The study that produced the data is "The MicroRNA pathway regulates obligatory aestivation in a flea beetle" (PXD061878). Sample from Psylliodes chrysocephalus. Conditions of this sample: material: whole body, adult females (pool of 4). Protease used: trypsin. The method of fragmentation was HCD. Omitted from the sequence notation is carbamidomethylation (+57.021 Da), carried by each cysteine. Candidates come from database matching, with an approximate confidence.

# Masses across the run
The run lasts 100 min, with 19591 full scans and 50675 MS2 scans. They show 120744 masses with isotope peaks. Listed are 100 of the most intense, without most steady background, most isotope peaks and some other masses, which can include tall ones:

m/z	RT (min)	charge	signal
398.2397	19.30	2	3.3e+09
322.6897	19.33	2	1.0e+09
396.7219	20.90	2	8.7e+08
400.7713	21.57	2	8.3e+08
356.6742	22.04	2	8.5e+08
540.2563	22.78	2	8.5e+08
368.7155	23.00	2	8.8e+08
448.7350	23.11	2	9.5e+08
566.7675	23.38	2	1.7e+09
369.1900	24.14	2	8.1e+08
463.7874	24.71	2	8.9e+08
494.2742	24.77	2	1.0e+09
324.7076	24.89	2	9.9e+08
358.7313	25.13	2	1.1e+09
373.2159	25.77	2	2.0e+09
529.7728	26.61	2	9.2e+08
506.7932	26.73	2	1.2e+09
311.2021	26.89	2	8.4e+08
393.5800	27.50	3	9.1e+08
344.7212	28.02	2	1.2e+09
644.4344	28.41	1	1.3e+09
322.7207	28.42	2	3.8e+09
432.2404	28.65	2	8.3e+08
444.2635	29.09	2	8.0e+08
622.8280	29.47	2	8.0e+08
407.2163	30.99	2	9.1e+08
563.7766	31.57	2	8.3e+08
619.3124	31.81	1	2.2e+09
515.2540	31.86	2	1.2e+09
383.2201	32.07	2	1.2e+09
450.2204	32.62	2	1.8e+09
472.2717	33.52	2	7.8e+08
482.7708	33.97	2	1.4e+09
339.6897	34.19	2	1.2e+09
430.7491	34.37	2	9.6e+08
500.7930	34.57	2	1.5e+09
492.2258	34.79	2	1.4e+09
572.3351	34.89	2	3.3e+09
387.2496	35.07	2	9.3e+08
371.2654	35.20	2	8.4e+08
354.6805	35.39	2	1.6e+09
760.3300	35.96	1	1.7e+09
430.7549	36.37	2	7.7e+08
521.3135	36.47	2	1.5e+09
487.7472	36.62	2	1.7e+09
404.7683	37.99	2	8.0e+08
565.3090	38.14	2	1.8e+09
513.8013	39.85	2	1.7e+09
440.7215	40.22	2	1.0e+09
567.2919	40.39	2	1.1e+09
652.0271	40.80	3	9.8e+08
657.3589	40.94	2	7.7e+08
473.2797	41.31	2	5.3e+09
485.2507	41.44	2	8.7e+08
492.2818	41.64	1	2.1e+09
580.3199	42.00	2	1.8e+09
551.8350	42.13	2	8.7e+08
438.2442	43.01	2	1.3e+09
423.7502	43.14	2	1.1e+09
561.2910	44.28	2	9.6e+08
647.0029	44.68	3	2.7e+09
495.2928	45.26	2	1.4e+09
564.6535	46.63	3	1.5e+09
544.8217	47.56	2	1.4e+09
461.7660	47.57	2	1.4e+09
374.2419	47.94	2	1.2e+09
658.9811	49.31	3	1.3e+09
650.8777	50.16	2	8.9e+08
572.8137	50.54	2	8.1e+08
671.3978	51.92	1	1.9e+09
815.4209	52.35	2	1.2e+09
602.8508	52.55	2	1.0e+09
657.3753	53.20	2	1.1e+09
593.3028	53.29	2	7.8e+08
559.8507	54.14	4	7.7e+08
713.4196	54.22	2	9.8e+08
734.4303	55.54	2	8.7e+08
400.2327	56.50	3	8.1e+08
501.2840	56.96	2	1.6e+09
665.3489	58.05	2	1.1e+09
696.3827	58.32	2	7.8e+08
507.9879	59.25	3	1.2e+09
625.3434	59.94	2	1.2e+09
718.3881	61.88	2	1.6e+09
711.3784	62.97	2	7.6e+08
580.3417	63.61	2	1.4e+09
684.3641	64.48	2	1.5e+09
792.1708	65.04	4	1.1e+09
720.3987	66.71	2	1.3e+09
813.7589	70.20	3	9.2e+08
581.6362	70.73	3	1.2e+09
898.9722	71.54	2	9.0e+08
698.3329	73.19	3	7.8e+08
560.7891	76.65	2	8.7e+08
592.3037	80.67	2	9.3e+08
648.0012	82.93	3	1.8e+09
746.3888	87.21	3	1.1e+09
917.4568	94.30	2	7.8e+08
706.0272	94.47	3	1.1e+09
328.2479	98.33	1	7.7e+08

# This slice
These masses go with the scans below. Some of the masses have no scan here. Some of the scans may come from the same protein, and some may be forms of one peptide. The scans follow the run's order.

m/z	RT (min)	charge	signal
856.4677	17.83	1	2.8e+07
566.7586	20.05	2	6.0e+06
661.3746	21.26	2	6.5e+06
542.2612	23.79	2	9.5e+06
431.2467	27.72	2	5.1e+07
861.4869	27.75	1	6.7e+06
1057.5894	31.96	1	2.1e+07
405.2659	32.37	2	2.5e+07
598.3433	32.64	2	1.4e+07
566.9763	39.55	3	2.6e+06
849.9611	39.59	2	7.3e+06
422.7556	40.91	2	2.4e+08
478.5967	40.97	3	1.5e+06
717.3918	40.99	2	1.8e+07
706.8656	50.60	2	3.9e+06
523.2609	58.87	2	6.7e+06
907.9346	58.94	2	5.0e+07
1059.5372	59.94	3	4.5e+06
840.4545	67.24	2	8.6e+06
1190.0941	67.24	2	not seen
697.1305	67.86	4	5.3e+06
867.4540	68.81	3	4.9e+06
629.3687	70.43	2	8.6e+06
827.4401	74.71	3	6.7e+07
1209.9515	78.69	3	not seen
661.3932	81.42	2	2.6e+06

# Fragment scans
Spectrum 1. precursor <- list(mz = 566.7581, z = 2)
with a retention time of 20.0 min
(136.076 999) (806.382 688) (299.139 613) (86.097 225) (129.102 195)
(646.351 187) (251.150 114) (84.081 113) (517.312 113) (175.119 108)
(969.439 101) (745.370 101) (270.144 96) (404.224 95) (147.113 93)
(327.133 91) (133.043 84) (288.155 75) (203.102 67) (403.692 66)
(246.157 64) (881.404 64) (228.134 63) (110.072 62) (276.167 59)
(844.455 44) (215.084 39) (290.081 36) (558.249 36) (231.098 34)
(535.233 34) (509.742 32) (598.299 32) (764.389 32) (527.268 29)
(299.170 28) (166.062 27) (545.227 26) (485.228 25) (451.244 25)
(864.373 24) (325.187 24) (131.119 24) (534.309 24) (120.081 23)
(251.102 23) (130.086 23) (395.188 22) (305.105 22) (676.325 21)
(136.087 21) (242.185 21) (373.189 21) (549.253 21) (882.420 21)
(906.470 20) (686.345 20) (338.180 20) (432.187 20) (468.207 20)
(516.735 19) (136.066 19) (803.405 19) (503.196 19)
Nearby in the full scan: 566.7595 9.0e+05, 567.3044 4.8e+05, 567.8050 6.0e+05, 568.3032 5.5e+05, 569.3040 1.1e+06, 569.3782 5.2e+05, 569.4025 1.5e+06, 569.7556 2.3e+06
Matches:
1) YYCEIQTR, near certain, 99%
Source protein: Basement membrane-specific heparan sulfate proteoglycan core protein (PSYICH_LOCUS13547, A0A9P0D2X8)
Fragment annotation:
86.097	imm L/I
133.043	imm C(cam)
136.076	imm Y
175.119	y1
276.167	y2
290.081	internal-CE
299.139	a2
327.133	b2
403.692	y6^2
404.224	y3
485.228	y7^2
517.312	y4
558.249	prec-17^2
646.351	y5
806.382	y6
969.439	y7

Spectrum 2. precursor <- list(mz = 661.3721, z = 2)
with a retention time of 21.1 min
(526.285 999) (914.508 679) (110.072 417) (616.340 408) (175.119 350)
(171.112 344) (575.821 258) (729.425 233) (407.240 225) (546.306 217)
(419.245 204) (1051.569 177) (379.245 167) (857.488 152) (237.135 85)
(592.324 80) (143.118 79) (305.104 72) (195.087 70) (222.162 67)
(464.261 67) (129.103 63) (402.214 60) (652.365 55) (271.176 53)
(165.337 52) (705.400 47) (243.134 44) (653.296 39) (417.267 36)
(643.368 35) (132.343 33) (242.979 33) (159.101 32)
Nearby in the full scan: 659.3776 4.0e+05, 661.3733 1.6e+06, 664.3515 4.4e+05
Matches:
1) AVVHGQIGPISSR picked at isotope +1, near certain, 99%
Source protein: MD-2-related lipid-recognition domain-containing protein (PSYICH_LOCUS3732, A0A9P0G5H9)
Fragment annotation:
110.072	imm H
143.118	a2
171.112	b2
175.119	y1
195.087	internal-HG
237.135	internal-VH
379.245	a4
407.240	b4
464.261	b5
526.285	y10^2
575.821	y11^2
592.324	b6
616.340	y6
652.365	prec-17^2
705.400	b7
729.425	y7
857.488	y8
914.508	y9
1051.569	y10

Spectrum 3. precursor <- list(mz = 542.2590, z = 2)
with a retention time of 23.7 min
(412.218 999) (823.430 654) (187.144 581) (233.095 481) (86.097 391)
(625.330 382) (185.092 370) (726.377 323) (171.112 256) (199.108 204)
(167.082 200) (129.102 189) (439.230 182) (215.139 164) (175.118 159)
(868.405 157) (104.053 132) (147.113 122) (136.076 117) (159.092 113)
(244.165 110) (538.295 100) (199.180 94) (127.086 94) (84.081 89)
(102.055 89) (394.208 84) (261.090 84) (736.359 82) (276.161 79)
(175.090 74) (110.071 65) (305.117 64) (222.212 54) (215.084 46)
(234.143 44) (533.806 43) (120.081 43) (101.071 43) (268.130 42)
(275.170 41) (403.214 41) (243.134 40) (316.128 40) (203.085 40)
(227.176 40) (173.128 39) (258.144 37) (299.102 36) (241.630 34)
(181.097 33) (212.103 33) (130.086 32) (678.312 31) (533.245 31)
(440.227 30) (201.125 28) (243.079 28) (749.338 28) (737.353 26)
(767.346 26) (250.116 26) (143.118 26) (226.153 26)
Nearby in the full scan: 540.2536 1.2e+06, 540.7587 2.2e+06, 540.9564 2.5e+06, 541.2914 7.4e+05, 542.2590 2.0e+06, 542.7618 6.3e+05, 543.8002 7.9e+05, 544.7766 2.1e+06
Matches:
1) EMPTSVYTR, very likely, 95%
Source protein: Basement membrane-specific heparan sulfate proteoglycan core protein (PSYICH_LOCUS13547, A0A9P0D2X8)
Fragment annotation:
102.055	a1
104.053	imm M
136.076	imm Y
171.112	internal-PT-28
175.118	y1
181.097	internal-PT-18
199.108	internal-PT
233.095	a2
243.079	b2-18
261.090	b2
403.214	y7-18^2
412.218	y7^2
439.230	y3
538.295	y4
625.330	y5
726.377	y6
823.430	y7

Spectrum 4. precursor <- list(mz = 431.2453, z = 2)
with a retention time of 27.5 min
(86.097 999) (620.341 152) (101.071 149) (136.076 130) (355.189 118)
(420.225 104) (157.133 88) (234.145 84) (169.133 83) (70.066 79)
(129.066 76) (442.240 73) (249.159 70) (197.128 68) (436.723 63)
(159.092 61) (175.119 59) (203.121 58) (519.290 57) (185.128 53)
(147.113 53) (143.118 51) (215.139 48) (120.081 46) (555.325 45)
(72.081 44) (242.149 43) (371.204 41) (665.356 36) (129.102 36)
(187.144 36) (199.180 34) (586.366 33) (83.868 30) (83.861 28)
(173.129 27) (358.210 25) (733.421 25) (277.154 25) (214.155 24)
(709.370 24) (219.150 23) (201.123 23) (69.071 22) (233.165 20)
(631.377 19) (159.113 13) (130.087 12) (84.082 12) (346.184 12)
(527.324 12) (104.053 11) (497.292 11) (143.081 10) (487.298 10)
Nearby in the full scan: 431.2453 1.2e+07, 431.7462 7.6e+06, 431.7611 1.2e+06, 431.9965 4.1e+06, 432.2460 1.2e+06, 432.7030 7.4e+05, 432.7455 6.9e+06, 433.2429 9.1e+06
Matches:
1) GAITVWSK, near certain, 99%
Source protein: Basement membrane-specific heparan sulfate proteoglycan core protein (PSYICH_LOCUS13547, A0A9P0D2X8)
Fragment annotation:
72.081	imm V
84.082	imm K-17
86.097	imm L/I
101.071	a2
129.066	b2
129.102	y1-18
130.087	y1-17
147.113	y1
157.133	internal-AI-28
159.092	imm W
173.129	internal-TV-28
185.128	internal-AI
187.144	internal-IT-28
197.128	internal-IT-18
201.123	internal-TV
214.155	a3
215.139	internal-IT
234.145	y2
242.149	b3
358.210	y6-18^2
420.225	y3
519.290	y4
620.341	y5
733.421	y6
Probable co-eluting peptide: RVDAILAIYPDGHKR (4+, m/z 431.75): y1 175.119, b3 371.204, b4 442.240, y4 497.292, b5 555.325, y6 709.370

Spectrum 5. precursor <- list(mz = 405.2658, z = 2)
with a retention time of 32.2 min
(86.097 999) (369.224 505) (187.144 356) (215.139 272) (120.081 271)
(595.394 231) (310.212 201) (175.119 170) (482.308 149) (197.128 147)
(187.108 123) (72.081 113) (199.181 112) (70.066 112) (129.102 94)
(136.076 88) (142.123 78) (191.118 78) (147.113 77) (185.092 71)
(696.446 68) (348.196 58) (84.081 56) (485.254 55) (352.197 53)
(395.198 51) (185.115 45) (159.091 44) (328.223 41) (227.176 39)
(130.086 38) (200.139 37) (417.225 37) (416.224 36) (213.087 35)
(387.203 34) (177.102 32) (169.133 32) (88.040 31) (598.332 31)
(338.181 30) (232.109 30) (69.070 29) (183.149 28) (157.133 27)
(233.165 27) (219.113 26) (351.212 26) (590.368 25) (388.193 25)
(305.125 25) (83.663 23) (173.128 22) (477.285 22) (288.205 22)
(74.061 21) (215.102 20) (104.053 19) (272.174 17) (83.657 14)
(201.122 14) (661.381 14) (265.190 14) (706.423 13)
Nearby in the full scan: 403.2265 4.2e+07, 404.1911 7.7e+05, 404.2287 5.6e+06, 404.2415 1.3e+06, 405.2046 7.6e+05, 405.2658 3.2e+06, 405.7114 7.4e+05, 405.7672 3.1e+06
Matches:
1) ITLIPPR, near certain, 99%
Source protein: Basement membrane-specific heparan sulfate proteoglycan core protein (PSYICH_LOCUS13547, A0A9P0D2X8)
Fragment annotation:
70.066	imm P
74.061	imm T
86.097	imm L/I
175.119	y1
187.144	a2
197.128	b2-18
199.181	internal-LI-28
215.139	b2
227.176	internal-LI
272.174	y2
310.212	b3-18
328.223	b3
351.212	y3-18
352.197	y3-17
369.224	y3
482.308	y4
595.394	y5
696.446	y6

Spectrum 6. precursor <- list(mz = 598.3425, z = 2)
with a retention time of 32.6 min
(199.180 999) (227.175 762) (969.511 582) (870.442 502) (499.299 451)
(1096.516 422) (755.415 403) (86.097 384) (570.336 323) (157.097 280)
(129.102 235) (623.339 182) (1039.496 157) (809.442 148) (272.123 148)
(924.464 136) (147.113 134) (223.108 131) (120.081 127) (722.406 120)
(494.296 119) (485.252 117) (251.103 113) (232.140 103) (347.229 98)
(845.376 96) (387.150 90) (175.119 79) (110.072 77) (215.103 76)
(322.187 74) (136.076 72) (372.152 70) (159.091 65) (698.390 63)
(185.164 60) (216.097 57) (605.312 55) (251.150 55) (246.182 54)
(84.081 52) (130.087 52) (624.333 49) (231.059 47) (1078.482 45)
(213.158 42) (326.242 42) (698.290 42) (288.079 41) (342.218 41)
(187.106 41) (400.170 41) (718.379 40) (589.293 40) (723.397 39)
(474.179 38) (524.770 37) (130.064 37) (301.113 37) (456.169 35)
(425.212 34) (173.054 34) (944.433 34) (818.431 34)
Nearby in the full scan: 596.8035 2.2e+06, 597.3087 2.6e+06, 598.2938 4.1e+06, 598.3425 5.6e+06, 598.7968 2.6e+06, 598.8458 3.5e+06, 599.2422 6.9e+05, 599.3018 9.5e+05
Matches:
1) LIVDGQAPAVGR, near certain, 99%
Source protein: Basement membrane-specific heparan sulfate proteoglycan core protein (PSYICH_LOCUS13547, A0A9P0D2X8)
Fragment annotation:
86.097	imm L/I
173.054	internal-DG
175.119	y1
185.164	internal-IV-28
187.106	internal-VD-28
199.180	a2
213.158	internal-IV
215.103	internal-VD
227.175	b2
232.140	y2
301.113	internal-DGQ
326.242	b3
372.152	internal-DGQA
499.299	y5
570.336	y6
698.390	y7
755.415	y8
870.442	y9
969.511	y10
Probable co-eluting peptide: VGDDSVEFTVK (2+, m/z 598.30): y1 147.113, b2 157.097, y2 246.182, b3 272.123, y3 347.229, b4 387.150, y4 494.296, y5 623.339, y6 722.406, y7 809.442, y8 924.464, y9 1039.496, y10 1096.516

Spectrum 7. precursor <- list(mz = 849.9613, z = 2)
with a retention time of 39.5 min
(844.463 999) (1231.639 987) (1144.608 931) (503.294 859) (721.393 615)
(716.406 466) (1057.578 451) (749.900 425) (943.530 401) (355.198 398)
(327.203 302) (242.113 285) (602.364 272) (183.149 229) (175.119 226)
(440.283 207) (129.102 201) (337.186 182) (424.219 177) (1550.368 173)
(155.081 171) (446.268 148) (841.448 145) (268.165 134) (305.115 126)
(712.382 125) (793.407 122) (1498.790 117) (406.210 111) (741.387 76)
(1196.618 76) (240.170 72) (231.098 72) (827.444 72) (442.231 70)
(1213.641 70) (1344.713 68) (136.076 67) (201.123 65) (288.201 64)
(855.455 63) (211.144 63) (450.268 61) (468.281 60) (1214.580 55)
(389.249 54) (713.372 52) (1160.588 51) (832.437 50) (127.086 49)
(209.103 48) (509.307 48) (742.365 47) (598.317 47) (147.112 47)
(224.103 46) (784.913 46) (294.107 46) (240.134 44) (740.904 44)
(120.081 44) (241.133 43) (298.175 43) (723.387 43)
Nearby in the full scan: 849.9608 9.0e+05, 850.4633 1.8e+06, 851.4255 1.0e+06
Matches:
1) ISGPLSSNVQNVGGTLR, near certain, 99%
Source protein: Basement membrane-specific heparan sulfate proteoglycan core protein (PSYICH_LOCUS13547, A0A9P0D2X8)
Fragment annotation:
127.086	internal-GP-28
155.081	internal-GP
175.119	y1
183.149	internal-PL-28
201.123	b2
211.144	internal-PL
224.103	internal-SGP-18
240.134	b3-18
242.113	internal-SGP
268.165	internal-GPL
288.201	y2
298.175	internal-PLS
327.203	a4
337.186	b4-18
355.198	b4
389.249	y3
440.283	a5
446.268	y4
450.268	b5-18
468.281	b5
503.294	y5
598.317	internal-PLSSNV
602.364	y6
712.382	y14-18^2
716.406	y7
721.393	y14^2
740.904	y15-18^2
741.387	y15-17^2
749.900	y15^2
784.913	y16-17^2
793.407	y16^2
827.444	y8-17
841.448	prec-17^2
844.463	y8
855.455	b9
943.530	y9
1057.578	y10
1144.608	y11
1196.618	b12
1213.641	y12-18
1231.639	y12
1344.713	y13
1498.790	y15

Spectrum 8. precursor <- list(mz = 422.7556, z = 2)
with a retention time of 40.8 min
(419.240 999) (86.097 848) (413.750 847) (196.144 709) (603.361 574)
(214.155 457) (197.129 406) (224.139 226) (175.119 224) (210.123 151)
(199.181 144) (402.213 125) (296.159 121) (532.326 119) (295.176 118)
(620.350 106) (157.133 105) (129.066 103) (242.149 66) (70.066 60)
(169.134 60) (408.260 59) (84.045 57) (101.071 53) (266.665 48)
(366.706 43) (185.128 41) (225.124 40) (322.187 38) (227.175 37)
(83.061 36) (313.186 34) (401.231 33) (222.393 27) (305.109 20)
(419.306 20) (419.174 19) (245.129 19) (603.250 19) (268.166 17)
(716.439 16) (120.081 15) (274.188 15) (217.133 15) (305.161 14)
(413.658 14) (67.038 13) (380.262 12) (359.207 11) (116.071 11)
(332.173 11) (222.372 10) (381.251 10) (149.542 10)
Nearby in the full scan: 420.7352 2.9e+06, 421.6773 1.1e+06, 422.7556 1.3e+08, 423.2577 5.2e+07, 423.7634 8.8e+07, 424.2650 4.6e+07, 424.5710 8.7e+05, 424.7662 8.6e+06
Matches: no reliable match

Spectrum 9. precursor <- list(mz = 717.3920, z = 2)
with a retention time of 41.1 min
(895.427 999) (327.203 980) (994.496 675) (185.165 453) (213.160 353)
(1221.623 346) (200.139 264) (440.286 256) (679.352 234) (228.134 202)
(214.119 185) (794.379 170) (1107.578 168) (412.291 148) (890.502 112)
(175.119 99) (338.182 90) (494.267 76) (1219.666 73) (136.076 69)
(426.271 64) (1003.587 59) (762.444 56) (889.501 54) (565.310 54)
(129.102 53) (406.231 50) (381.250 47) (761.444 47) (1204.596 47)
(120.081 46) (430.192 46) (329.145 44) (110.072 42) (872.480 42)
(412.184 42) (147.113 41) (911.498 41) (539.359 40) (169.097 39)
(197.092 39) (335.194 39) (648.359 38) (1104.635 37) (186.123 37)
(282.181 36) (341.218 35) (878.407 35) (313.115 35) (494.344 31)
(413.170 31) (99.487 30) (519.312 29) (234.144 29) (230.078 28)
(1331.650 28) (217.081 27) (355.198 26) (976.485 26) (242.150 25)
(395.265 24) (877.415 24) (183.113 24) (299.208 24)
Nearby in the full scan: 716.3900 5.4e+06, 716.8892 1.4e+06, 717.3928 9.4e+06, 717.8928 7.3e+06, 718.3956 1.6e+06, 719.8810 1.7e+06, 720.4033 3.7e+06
Matches:
1) IVNLVTDNAGVYR, near certain, 99%
Source protein: Basement membrane-specific heparan sulfate proteoglycan core protein (PSYICH_LOCUS13547, A0A9P0D2X8)
Fragment annotation:
136.076	imm Y
175.119	y1
185.165	a2
186.123	internal-VN-28
200.139	internal-NL-28
213.160	b2
214.119	internal-VN
217.081	internal-TD
228.134	internal-NL
230.078	internal-DN
299.208	a3
327.203	b3
338.182	y2
412.291	a4
426.271	internal-VNLV
430.192	internal-VTDN
440.286	b4
539.359	b5
565.310	y5
679.352	y6
794.379	y7
877.415	y8-18
878.407	y8-17
895.427	y8
976.485	y9-18
994.496	y9
1107.578	y10
1204.596	y11-17
1221.623	y11

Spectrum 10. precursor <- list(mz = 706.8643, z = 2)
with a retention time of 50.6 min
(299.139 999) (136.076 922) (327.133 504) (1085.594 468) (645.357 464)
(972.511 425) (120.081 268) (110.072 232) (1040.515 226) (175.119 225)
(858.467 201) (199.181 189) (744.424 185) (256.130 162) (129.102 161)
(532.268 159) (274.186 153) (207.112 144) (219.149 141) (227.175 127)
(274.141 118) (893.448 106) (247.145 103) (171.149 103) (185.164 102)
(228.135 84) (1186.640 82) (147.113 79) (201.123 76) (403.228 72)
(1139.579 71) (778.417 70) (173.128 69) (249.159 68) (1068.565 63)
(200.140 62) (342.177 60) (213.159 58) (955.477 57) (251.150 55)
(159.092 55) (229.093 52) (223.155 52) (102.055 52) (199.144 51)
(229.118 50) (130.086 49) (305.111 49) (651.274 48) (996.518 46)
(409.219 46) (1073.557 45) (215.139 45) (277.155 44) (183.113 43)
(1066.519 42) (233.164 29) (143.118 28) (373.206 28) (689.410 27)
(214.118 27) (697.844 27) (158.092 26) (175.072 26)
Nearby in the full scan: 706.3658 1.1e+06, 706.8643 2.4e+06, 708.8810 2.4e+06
Matches:
1) SSVVFDQQIFSR, very likely, 90%
Source protein: Wiskott-Aldrich syndrome protein family member (PSYICH_LOCUS7534, A0A9P0CXC4)
Fragment annotation:
120.081	imm F
158.092	y1-17
175.072	b2
175.119	y1
256.130	b3-18
274.141	b3
373.206	b4
409.219	y3
697.844	prec-18^2
778.417	y6
893.448	y7
1040.515	y8
1139.579	y9

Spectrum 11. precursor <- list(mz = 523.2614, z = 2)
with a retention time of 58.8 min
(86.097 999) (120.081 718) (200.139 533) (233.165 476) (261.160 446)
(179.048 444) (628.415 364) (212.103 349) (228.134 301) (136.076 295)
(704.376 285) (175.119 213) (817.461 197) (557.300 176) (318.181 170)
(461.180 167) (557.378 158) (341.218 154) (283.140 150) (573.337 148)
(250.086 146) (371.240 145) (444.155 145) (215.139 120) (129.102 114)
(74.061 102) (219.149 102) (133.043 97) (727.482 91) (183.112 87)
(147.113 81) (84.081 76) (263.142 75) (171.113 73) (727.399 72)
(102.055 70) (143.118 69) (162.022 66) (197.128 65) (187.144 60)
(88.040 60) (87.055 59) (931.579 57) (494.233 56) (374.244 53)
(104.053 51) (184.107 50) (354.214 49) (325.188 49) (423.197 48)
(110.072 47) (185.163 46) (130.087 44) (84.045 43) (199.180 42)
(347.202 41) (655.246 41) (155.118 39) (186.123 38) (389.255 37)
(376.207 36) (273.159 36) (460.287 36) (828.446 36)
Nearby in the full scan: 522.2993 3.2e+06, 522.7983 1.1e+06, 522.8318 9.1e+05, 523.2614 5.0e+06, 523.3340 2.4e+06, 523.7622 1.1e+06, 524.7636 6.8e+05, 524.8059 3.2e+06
Matches:
1) FILPNPNAC, near certain, 99%
Source protein: MD-2-related lipid-recognition domain-containing protein (PSYICH_LOCUS3732, A0A9P0G5H9)
Fragment annotation:
86.097	imm L/I
87.055	imm N
120.081	imm F
133.043	imm C(cam)
179.048	y1
233.165	a2
250.086	y2
261.160	b2
283.140	internal-PNA
325.188	internal-LPN
374.244	b3
423.197	internal-PNPN
444.155	y4-17
461.180	y4
494.233	internal-PNPNA
655.246	y6-17

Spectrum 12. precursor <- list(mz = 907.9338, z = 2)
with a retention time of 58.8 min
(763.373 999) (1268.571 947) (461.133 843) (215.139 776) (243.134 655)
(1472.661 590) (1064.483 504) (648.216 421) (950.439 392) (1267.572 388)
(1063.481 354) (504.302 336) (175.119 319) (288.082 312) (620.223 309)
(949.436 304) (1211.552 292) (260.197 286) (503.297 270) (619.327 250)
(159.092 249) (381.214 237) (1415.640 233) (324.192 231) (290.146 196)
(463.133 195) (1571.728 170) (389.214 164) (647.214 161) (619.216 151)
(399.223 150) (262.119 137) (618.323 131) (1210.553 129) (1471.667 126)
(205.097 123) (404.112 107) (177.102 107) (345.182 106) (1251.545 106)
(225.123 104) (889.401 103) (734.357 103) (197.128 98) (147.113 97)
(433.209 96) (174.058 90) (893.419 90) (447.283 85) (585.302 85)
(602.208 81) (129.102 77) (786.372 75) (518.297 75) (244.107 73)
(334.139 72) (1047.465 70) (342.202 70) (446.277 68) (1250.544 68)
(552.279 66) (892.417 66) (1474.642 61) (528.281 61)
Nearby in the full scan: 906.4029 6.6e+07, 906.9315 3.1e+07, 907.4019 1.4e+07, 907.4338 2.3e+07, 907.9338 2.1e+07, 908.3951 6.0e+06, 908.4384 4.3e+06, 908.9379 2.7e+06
Matches: unidentified
A peptide near this m/z would explain some peaks: EIVGFGFNGEPNYVDR (2+, m/z 906.93): y1 175.119, b2 243.134, y2 290.146, b3 342.202, y3 389.214, b4 399.223, y4 552.279, y6 763.373, y7 892.417, y8 949.436, y9 1063.481, y10 1210.553, y11 1267.572, y13 1471.667

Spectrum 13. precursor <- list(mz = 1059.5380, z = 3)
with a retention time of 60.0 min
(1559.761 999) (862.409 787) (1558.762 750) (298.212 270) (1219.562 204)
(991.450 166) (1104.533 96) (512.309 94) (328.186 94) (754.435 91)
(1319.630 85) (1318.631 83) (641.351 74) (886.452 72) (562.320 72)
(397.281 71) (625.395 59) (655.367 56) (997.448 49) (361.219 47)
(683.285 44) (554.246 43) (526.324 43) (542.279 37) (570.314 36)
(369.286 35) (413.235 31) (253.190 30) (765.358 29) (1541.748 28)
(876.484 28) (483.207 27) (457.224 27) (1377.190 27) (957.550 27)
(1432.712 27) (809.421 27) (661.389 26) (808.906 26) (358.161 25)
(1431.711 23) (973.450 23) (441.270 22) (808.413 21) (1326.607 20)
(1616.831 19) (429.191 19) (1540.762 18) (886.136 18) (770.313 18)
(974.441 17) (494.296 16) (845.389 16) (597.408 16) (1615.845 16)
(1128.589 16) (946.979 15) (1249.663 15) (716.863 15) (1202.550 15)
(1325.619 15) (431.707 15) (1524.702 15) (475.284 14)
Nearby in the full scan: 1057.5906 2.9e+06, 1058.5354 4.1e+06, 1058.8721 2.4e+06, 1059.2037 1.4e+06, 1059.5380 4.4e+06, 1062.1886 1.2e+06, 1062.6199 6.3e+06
Matches: none found

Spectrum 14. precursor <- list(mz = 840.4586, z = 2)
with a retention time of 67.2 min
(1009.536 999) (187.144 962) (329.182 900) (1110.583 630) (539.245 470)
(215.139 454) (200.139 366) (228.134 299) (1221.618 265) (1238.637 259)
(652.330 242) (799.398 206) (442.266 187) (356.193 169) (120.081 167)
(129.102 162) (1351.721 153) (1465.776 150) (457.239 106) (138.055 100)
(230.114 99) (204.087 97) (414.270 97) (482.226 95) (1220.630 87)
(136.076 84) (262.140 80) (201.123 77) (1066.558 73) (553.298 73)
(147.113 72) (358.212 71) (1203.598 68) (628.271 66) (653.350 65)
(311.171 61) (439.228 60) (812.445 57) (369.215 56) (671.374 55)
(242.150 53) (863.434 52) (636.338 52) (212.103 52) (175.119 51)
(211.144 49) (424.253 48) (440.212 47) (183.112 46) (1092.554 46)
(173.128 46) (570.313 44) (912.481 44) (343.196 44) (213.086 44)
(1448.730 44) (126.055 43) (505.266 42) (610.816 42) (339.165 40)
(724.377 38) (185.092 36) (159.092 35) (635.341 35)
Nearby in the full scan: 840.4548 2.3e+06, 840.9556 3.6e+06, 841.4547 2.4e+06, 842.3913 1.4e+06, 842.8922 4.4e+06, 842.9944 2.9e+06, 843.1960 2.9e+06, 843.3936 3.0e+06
Matches:
1) TINLQTPLFIGGYDK, very likely, 90%
Source protein: Basement membrane-specific heparan sulfate proteoglycan core protein (PSYICH_LOCUS13547, A0A9P0D2X8)
Fragment annotation:
120.081	imm F
129.102	y1-18
136.076	imm Y
147.113	y1
187.144	a2
200.139	internal-IN-28
211.144	internal-PL
212.103	internal-QT-18
215.139	b2
228.134	internal-IN
230.114	internal-QT
242.150	internal-LQ
262.140	y2
311.171	b3-18
329.182	b3
343.196	internal-LQT
356.193	internal-NLQ
358.212	internal-PLF
414.270	a4
424.253	b4-18
442.266	b4
457.239	internal-NLQT
482.226	y4
505.266	y9^2
539.245	y5
553.298	b5-17
610.816	y11-18^2
652.330	y6
671.374	b6
724.377	y13-18^2
799.398	y7
912.481	y8
1009.536	y9
1110.583	y10
1220.630	y11-18
1221.618	y11-17
1238.637	y11
1351.721	y12
1448.730	y13-17
1465.776	y13

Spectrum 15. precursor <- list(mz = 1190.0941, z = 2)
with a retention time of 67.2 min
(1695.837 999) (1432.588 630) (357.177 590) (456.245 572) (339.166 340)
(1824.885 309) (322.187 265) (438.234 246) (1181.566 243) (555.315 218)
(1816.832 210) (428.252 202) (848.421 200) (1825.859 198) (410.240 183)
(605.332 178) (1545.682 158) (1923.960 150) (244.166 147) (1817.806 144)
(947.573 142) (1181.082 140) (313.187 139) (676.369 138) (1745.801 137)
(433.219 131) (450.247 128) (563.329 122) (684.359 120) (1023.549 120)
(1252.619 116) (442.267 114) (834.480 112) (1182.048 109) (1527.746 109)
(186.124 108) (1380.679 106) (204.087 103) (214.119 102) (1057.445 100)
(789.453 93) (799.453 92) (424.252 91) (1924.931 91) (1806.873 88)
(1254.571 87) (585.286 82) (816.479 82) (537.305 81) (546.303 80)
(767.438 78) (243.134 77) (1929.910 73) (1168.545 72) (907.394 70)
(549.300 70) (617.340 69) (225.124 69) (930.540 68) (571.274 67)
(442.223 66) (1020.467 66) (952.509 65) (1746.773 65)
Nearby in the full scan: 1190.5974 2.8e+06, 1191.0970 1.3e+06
Matches:
1) EINVVEPAFQNDAYIAYPTPK, near certain, 99%
Source protein: Basement membrane-specific heparan sulfate proteoglycan core protein (PSYICH_LOCUS13547, A0A9P0D2X8)
Fragment annotation:
186.124	internal-NV-28
214.119	internal-NV
225.124	b2-18
243.134	b2
244.166	y2
313.187	internal-NVV
339.166	b3-18
357.177	b3
424.252	y4-18
428.252	a4
438.234	b4-18
442.267	y4
456.245	b4
537.305	b5-18
555.315	b5
605.332	y5
676.369	y6
684.359	b6
789.453	y7
848.421	y15^2
952.509	y8
1023.549	y9
1181.082	prec-18^2
1252.619	y11
1380.679	y12
1527.746	y13
1695.837	y15
1806.873	y16-18
1824.885	y16
1923.960	y17

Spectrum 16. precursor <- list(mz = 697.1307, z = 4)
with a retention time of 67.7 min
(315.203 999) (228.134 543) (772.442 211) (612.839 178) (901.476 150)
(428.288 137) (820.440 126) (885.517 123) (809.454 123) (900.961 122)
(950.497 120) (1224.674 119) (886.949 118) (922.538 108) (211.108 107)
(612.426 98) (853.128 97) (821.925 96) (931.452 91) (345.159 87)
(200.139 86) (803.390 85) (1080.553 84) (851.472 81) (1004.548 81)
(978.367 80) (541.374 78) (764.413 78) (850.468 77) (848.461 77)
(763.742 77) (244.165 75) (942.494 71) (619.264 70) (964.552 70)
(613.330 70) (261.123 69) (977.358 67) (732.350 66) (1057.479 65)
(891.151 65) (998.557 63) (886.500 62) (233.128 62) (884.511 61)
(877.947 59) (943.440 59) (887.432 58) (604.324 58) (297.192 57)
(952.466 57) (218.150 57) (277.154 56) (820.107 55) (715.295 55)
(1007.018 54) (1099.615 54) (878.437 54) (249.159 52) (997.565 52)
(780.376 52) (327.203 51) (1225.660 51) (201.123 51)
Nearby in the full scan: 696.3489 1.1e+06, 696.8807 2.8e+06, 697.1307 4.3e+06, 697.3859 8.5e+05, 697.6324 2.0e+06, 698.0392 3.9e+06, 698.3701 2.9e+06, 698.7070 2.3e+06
Matches:
1) LNVGIKFELQDDQGKDVICALIPAK picked at isotope +1, near certain, 99%
Source protein: MD-2-related lipid-recognition domain-containing protein (PSYICH_LOCUS3732, A0A9P0G5H9)
Fragment annotation:
200.139	a2
201.123	y2-17
211.108	b2-17
218.150	y2
228.134	b2
297.192	y3-18
315.203	y3
327.203	b3
345.159	internal-ICA
428.288	y4
541.374	y5
764.413	y14^2
772.442	y7
820.107	y22^3
820.440	y22^3 13C
821.925	y15^2
853.128	y23^3
885.517	y8
891.151	y24^3
900.961	b16^2
942.494	y17^2
950.497	b17^2
997.565	b9-17
1080.553	y19^2
1099.615	y10

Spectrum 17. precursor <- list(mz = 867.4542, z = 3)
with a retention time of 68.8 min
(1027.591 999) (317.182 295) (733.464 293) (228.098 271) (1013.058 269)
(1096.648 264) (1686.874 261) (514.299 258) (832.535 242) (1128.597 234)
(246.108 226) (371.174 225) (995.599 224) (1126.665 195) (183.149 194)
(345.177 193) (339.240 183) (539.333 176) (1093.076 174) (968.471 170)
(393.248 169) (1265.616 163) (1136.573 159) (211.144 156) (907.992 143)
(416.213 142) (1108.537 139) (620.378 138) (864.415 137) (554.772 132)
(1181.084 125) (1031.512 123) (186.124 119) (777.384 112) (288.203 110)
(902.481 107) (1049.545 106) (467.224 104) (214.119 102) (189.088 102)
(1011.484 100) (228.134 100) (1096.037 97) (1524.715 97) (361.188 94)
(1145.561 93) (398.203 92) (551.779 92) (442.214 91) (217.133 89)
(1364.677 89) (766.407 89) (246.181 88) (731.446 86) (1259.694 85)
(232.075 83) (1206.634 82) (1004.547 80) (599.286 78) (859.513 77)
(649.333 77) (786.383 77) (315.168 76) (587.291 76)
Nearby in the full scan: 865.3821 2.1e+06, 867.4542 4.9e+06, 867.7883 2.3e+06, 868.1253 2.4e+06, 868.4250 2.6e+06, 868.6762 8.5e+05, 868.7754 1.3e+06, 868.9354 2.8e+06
Matches:
1) TSGVACPIKPNESYTYVLNIFVK, near certain, 99%
Source protein: MD-2-related lipid-recognition domain-containing protein (PSYICH_LOCUS3732, A0A9P0G5H9)
Fragment annotation:
183.149	internal-PI-28
189.088	b2
211.144	internal-PI
228.098	b3-18
228.134	internal-LN
232.075	internal-AC
246.108	b3
246.181	y2
315.168	internal-SGVA
317.182	a4
339.240	internal-PIK
345.177	b4
371.174	internal-CPI
393.248	y3
398.203	b5-18
416.213	b5
442.214	internal-ACPI
554.772	b11-17^2
620.378	y5
733.464	y6
786.383	b8
832.535	y7
907.992	y15^2
995.599	y8
1004.547	y17-17^2
1013.058	y17^2
1093.076	y18^2
1096.037	b20-17^2
1096.648	y9
1108.537	b11-17
1128.597	y19^2
1206.634	y21^2
1259.694	y10
1686.874	y14

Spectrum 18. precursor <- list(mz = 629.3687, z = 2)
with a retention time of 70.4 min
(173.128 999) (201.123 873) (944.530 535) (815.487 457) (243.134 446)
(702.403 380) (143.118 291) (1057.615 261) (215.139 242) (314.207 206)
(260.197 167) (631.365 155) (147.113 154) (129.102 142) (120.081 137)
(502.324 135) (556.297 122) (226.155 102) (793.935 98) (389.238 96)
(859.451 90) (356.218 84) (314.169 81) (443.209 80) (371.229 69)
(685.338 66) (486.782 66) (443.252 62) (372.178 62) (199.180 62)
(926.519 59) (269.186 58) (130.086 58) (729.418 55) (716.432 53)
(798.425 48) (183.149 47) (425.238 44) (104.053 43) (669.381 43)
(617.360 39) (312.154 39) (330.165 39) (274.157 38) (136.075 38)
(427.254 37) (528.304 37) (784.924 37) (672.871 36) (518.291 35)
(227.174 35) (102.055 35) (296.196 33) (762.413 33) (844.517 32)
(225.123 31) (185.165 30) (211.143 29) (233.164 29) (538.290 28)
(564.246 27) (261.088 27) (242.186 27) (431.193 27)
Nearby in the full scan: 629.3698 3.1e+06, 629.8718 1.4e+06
Matches:
1) SLIELAELEIK, near certain, 99%
Source protein: Sorting nexin (PSYICH_LOCUS5683, A0A9P0CRZ4)
Fragment annotation:
102.055	imm E
129.102	y1-18
130.086	y1-17
147.113	y1
173.128	a2
199.180	internal-LI-28
201.123	b2
215.139	internal-IE-28
225.123	internal-IE-18
227.174	internal-LI
242.186	y2-18
243.134	internal-IE
260.197	y2
296.196	b3-18
314.169	internal-ELA
314.207	b3
356.218	internal-LIE
371.229	y3-18
372.178	internal-ELE
389.238	y3
425.238	b4-18
427.254	internal-IELA
443.252	b4
502.324	y4
631.365	y5
702.403	y6
815.487	y7
926.519	y8-18
944.530	y8
1057.615	y9

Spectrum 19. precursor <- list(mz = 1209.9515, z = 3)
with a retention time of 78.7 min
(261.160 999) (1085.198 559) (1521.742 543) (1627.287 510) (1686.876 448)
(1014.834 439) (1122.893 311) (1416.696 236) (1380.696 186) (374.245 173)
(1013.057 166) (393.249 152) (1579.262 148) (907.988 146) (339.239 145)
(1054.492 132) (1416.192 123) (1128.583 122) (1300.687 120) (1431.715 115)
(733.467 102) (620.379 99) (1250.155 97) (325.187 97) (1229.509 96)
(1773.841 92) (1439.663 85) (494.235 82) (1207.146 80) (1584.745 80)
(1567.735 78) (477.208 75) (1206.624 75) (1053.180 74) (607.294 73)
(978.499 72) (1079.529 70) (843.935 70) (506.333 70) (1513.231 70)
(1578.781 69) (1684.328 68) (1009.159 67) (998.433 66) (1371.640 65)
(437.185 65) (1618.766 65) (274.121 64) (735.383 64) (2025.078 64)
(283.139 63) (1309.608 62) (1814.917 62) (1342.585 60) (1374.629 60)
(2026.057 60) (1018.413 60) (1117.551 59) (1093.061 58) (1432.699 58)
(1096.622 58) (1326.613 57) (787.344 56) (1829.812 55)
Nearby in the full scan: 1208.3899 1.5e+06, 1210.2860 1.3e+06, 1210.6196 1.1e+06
Matches:
1) FILPNPNACTSGVACPIKPNESYTYVLNIFVK picked at isotope +1, near certain, 98%
Source protein: MD-2-related lipid-recognition domain-containing protein (PSYICH_LOCUS3732, A0A9P0G5H9)
Fragment annotation:
261.160	b2
283.139	internal-PNA
325.187	internal-LPN
339.239	internal-PIK
374.245	b3
393.249	y3
494.235	internal-PNPNA
506.333	y4
620.379	y5
733.467	y6
843.935	y14^2
907.988	y15^2
1013.057	y17^2
1085.198	y29^3
1093.061	y18^2
1096.622	y9
1122.893	y30^3
1128.583	y19^2
1206.624	y21^2
1250.155	y22^2
1300.687	y23^2
1380.696	y24^2
1416.192	y25^2
1416.696	y25^2 13C
1513.231	y27-17^2
1521.742	y27^2
1578.781	y28^2
1584.745	b15-18
1618.766	y29-17^2
1627.287	y29^2
1686.876	y14
2025.078	y17

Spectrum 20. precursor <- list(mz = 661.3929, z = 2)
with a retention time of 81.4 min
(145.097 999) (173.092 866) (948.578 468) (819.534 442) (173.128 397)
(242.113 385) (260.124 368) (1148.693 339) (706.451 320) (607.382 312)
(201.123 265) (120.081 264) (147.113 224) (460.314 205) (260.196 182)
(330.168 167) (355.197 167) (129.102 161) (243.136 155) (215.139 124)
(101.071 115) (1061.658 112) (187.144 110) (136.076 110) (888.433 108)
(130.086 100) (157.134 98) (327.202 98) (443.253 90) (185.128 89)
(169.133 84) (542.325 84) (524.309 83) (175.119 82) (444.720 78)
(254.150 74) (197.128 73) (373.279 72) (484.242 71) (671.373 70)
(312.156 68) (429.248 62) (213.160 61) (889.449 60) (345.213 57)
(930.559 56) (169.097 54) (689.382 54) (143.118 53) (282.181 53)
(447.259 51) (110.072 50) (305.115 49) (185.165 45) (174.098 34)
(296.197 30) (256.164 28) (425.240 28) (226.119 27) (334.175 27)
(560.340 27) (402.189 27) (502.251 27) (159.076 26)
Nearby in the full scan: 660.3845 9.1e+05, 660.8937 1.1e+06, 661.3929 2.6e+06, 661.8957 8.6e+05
Matches:
1) TASLELVFSLLK picked at isotope +1, near certain, 99%
Source protein: Probable Ufm1-specific protease 2 (PSYICH_LOCUS10975, A0A9P0D6F1)
Fragment annotation:
120.081	imm F
129.102	y1-18
130.086	y1-17
145.097	a2
147.113	y1
159.076	internal-AS
173.092	b2
173.128	internal-SL-28
185.165	internal-LV-28
201.123	internal-SL
213.160	internal-LV
215.139	internal-LE-28
242.113	b3-18
243.136	internal-LE
260.124	b3
260.196	y2
312.156	internal-SLE-18
330.168	internal-SLE
334.175	internal-VFS
345.213	y6-17^2
355.197	b4-18
373.279	y3
443.253	internal-SLEL
447.259	internal-LVFS
460.314	y4
484.242	b5-18
502.251	b5
607.382	y5
706.451	y6
819.534	y7
930.559	y8-18
948.578	y8
1061.658	y9
1148.693	y10

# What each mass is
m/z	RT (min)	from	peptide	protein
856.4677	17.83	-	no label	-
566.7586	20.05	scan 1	YYCEIQTR	Basement membrane-specific heparan sulfate proteoglycan core protein (A0A9P0D2X8)
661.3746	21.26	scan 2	AVVHGQIGPISSR picked at isotope +1	MD-2-related lipid-recognition domain-containing protein (A0A9P0G5H9)
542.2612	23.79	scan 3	EMPTSVYTR	Basement membrane-specific heparan sulfate proteoglycan core protein (A0A9P0D2X8)
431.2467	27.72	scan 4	GAITVWSK	Basement membrane-specific heparan sulfate proteoglycan core protein (A0A9P0D2X8)
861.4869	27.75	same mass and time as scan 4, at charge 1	GAITVWSK	Basement membrane-specific heparan sulfate proteoglycan core protein (A0A9P0D2X8)
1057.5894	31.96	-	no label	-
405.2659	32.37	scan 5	ITLIPPR	Basement membrane-specific heparan sulfate proteoglycan core protein (A0A9P0D2X8)
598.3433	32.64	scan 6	LIVDGQAPAVGR	Basement membrane-specific heparan sulfate proteoglycan core protein (A0A9P0D2X8)
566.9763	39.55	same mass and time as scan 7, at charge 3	ISGPLSSNVQNVGGTLR	Basement membrane-specific heparan sulfate proteoglycan core protein (A0A9P0D2X8)
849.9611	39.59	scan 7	ISGPLSSNVQNVGGTLR	Basement membrane-specific heparan sulfate proteoglycan core protein (A0A9P0D2X8)
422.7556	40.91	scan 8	no label	-
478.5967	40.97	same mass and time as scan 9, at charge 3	IVNLVTDNAGVYR	Basement membrane-specific heparan sulfate proteoglycan core protein (A0A9P0D2X8)
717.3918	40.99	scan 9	IVNLVTDNAGVYR	Basement membrane-specific heparan sulfate proteoglycan core protein (A0A9P0D2X8)
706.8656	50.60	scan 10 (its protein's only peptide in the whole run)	SSVVFDQQIFSR	Wiskott-Aldrich syndrome protein family member (A0A9P0CXC4) (rests on one peptide)
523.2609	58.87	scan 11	FILPNPNAC	MD-2-related lipid-recognition domain-containing protein (A0A9P0G5H9)
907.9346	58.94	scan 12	no label	-
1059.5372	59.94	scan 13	no label	-
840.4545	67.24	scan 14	TINLQTPLFIGGYDK	Basement membrane-specific heparan sulfate proteoglycan core protein (A0A9P0D2X8)
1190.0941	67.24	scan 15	EINVVEPAFQNDAYIAYPTPK	Basement membrane-specific heparan sulfate proteoglycan core protein (A0A9P0D2X8)
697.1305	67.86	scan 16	LNVGIKFELQDDQGKDVICALIPAK picked at isotope +1	MD-2-related lipid-recognition domain-containing protein (A0A9P0G5H9)
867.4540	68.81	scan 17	TSGVACPIKPNESYTYVLNIFVK	MD-2-related lipid-recognition domain-containing protein (A0A9P0G5H9)
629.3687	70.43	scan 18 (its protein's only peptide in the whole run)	SLIELAELEIK	Sorting nexin (A0A9P0CRZ4) (rests on one peptide)
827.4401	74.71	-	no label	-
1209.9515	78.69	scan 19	FILPNPNACTSGVACPIKPNESYTYVLNIFVK picked at isotope +1	MD-2-related lipid-recognition domain-containing protein (A0A9P0G5H9)
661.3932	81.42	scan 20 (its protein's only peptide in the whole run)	TASLELVFSLLK picked at isotope +1	Probable Ufm1-specific protease 2 (A0A9P0D6F1) (rests on one peptide)

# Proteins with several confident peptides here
- Scans 1, 3, 4, 5, 6, 7, 9, 14 and 15: 9 peptides of Basement membrane-specific heparan sulfate proteoglycan core protein (PSYICH_LOCUS13547, A0A9P0D2X8). These scans cover residues 3156-3162, 3193-3201, 3309-3316, 3370-3407, 3771-3791, 3873-3884 and 3891-3905 of its 4245 residues.
- Scans 2, 11, 16, 17 and 19: 5 peptides of MD-2-related lipid-recognition domain-containing protein (PSYICH_LOCUS3732, A0A9P0G5H9). These scans cover residues 76-120 and 126-150 of its 158 residues.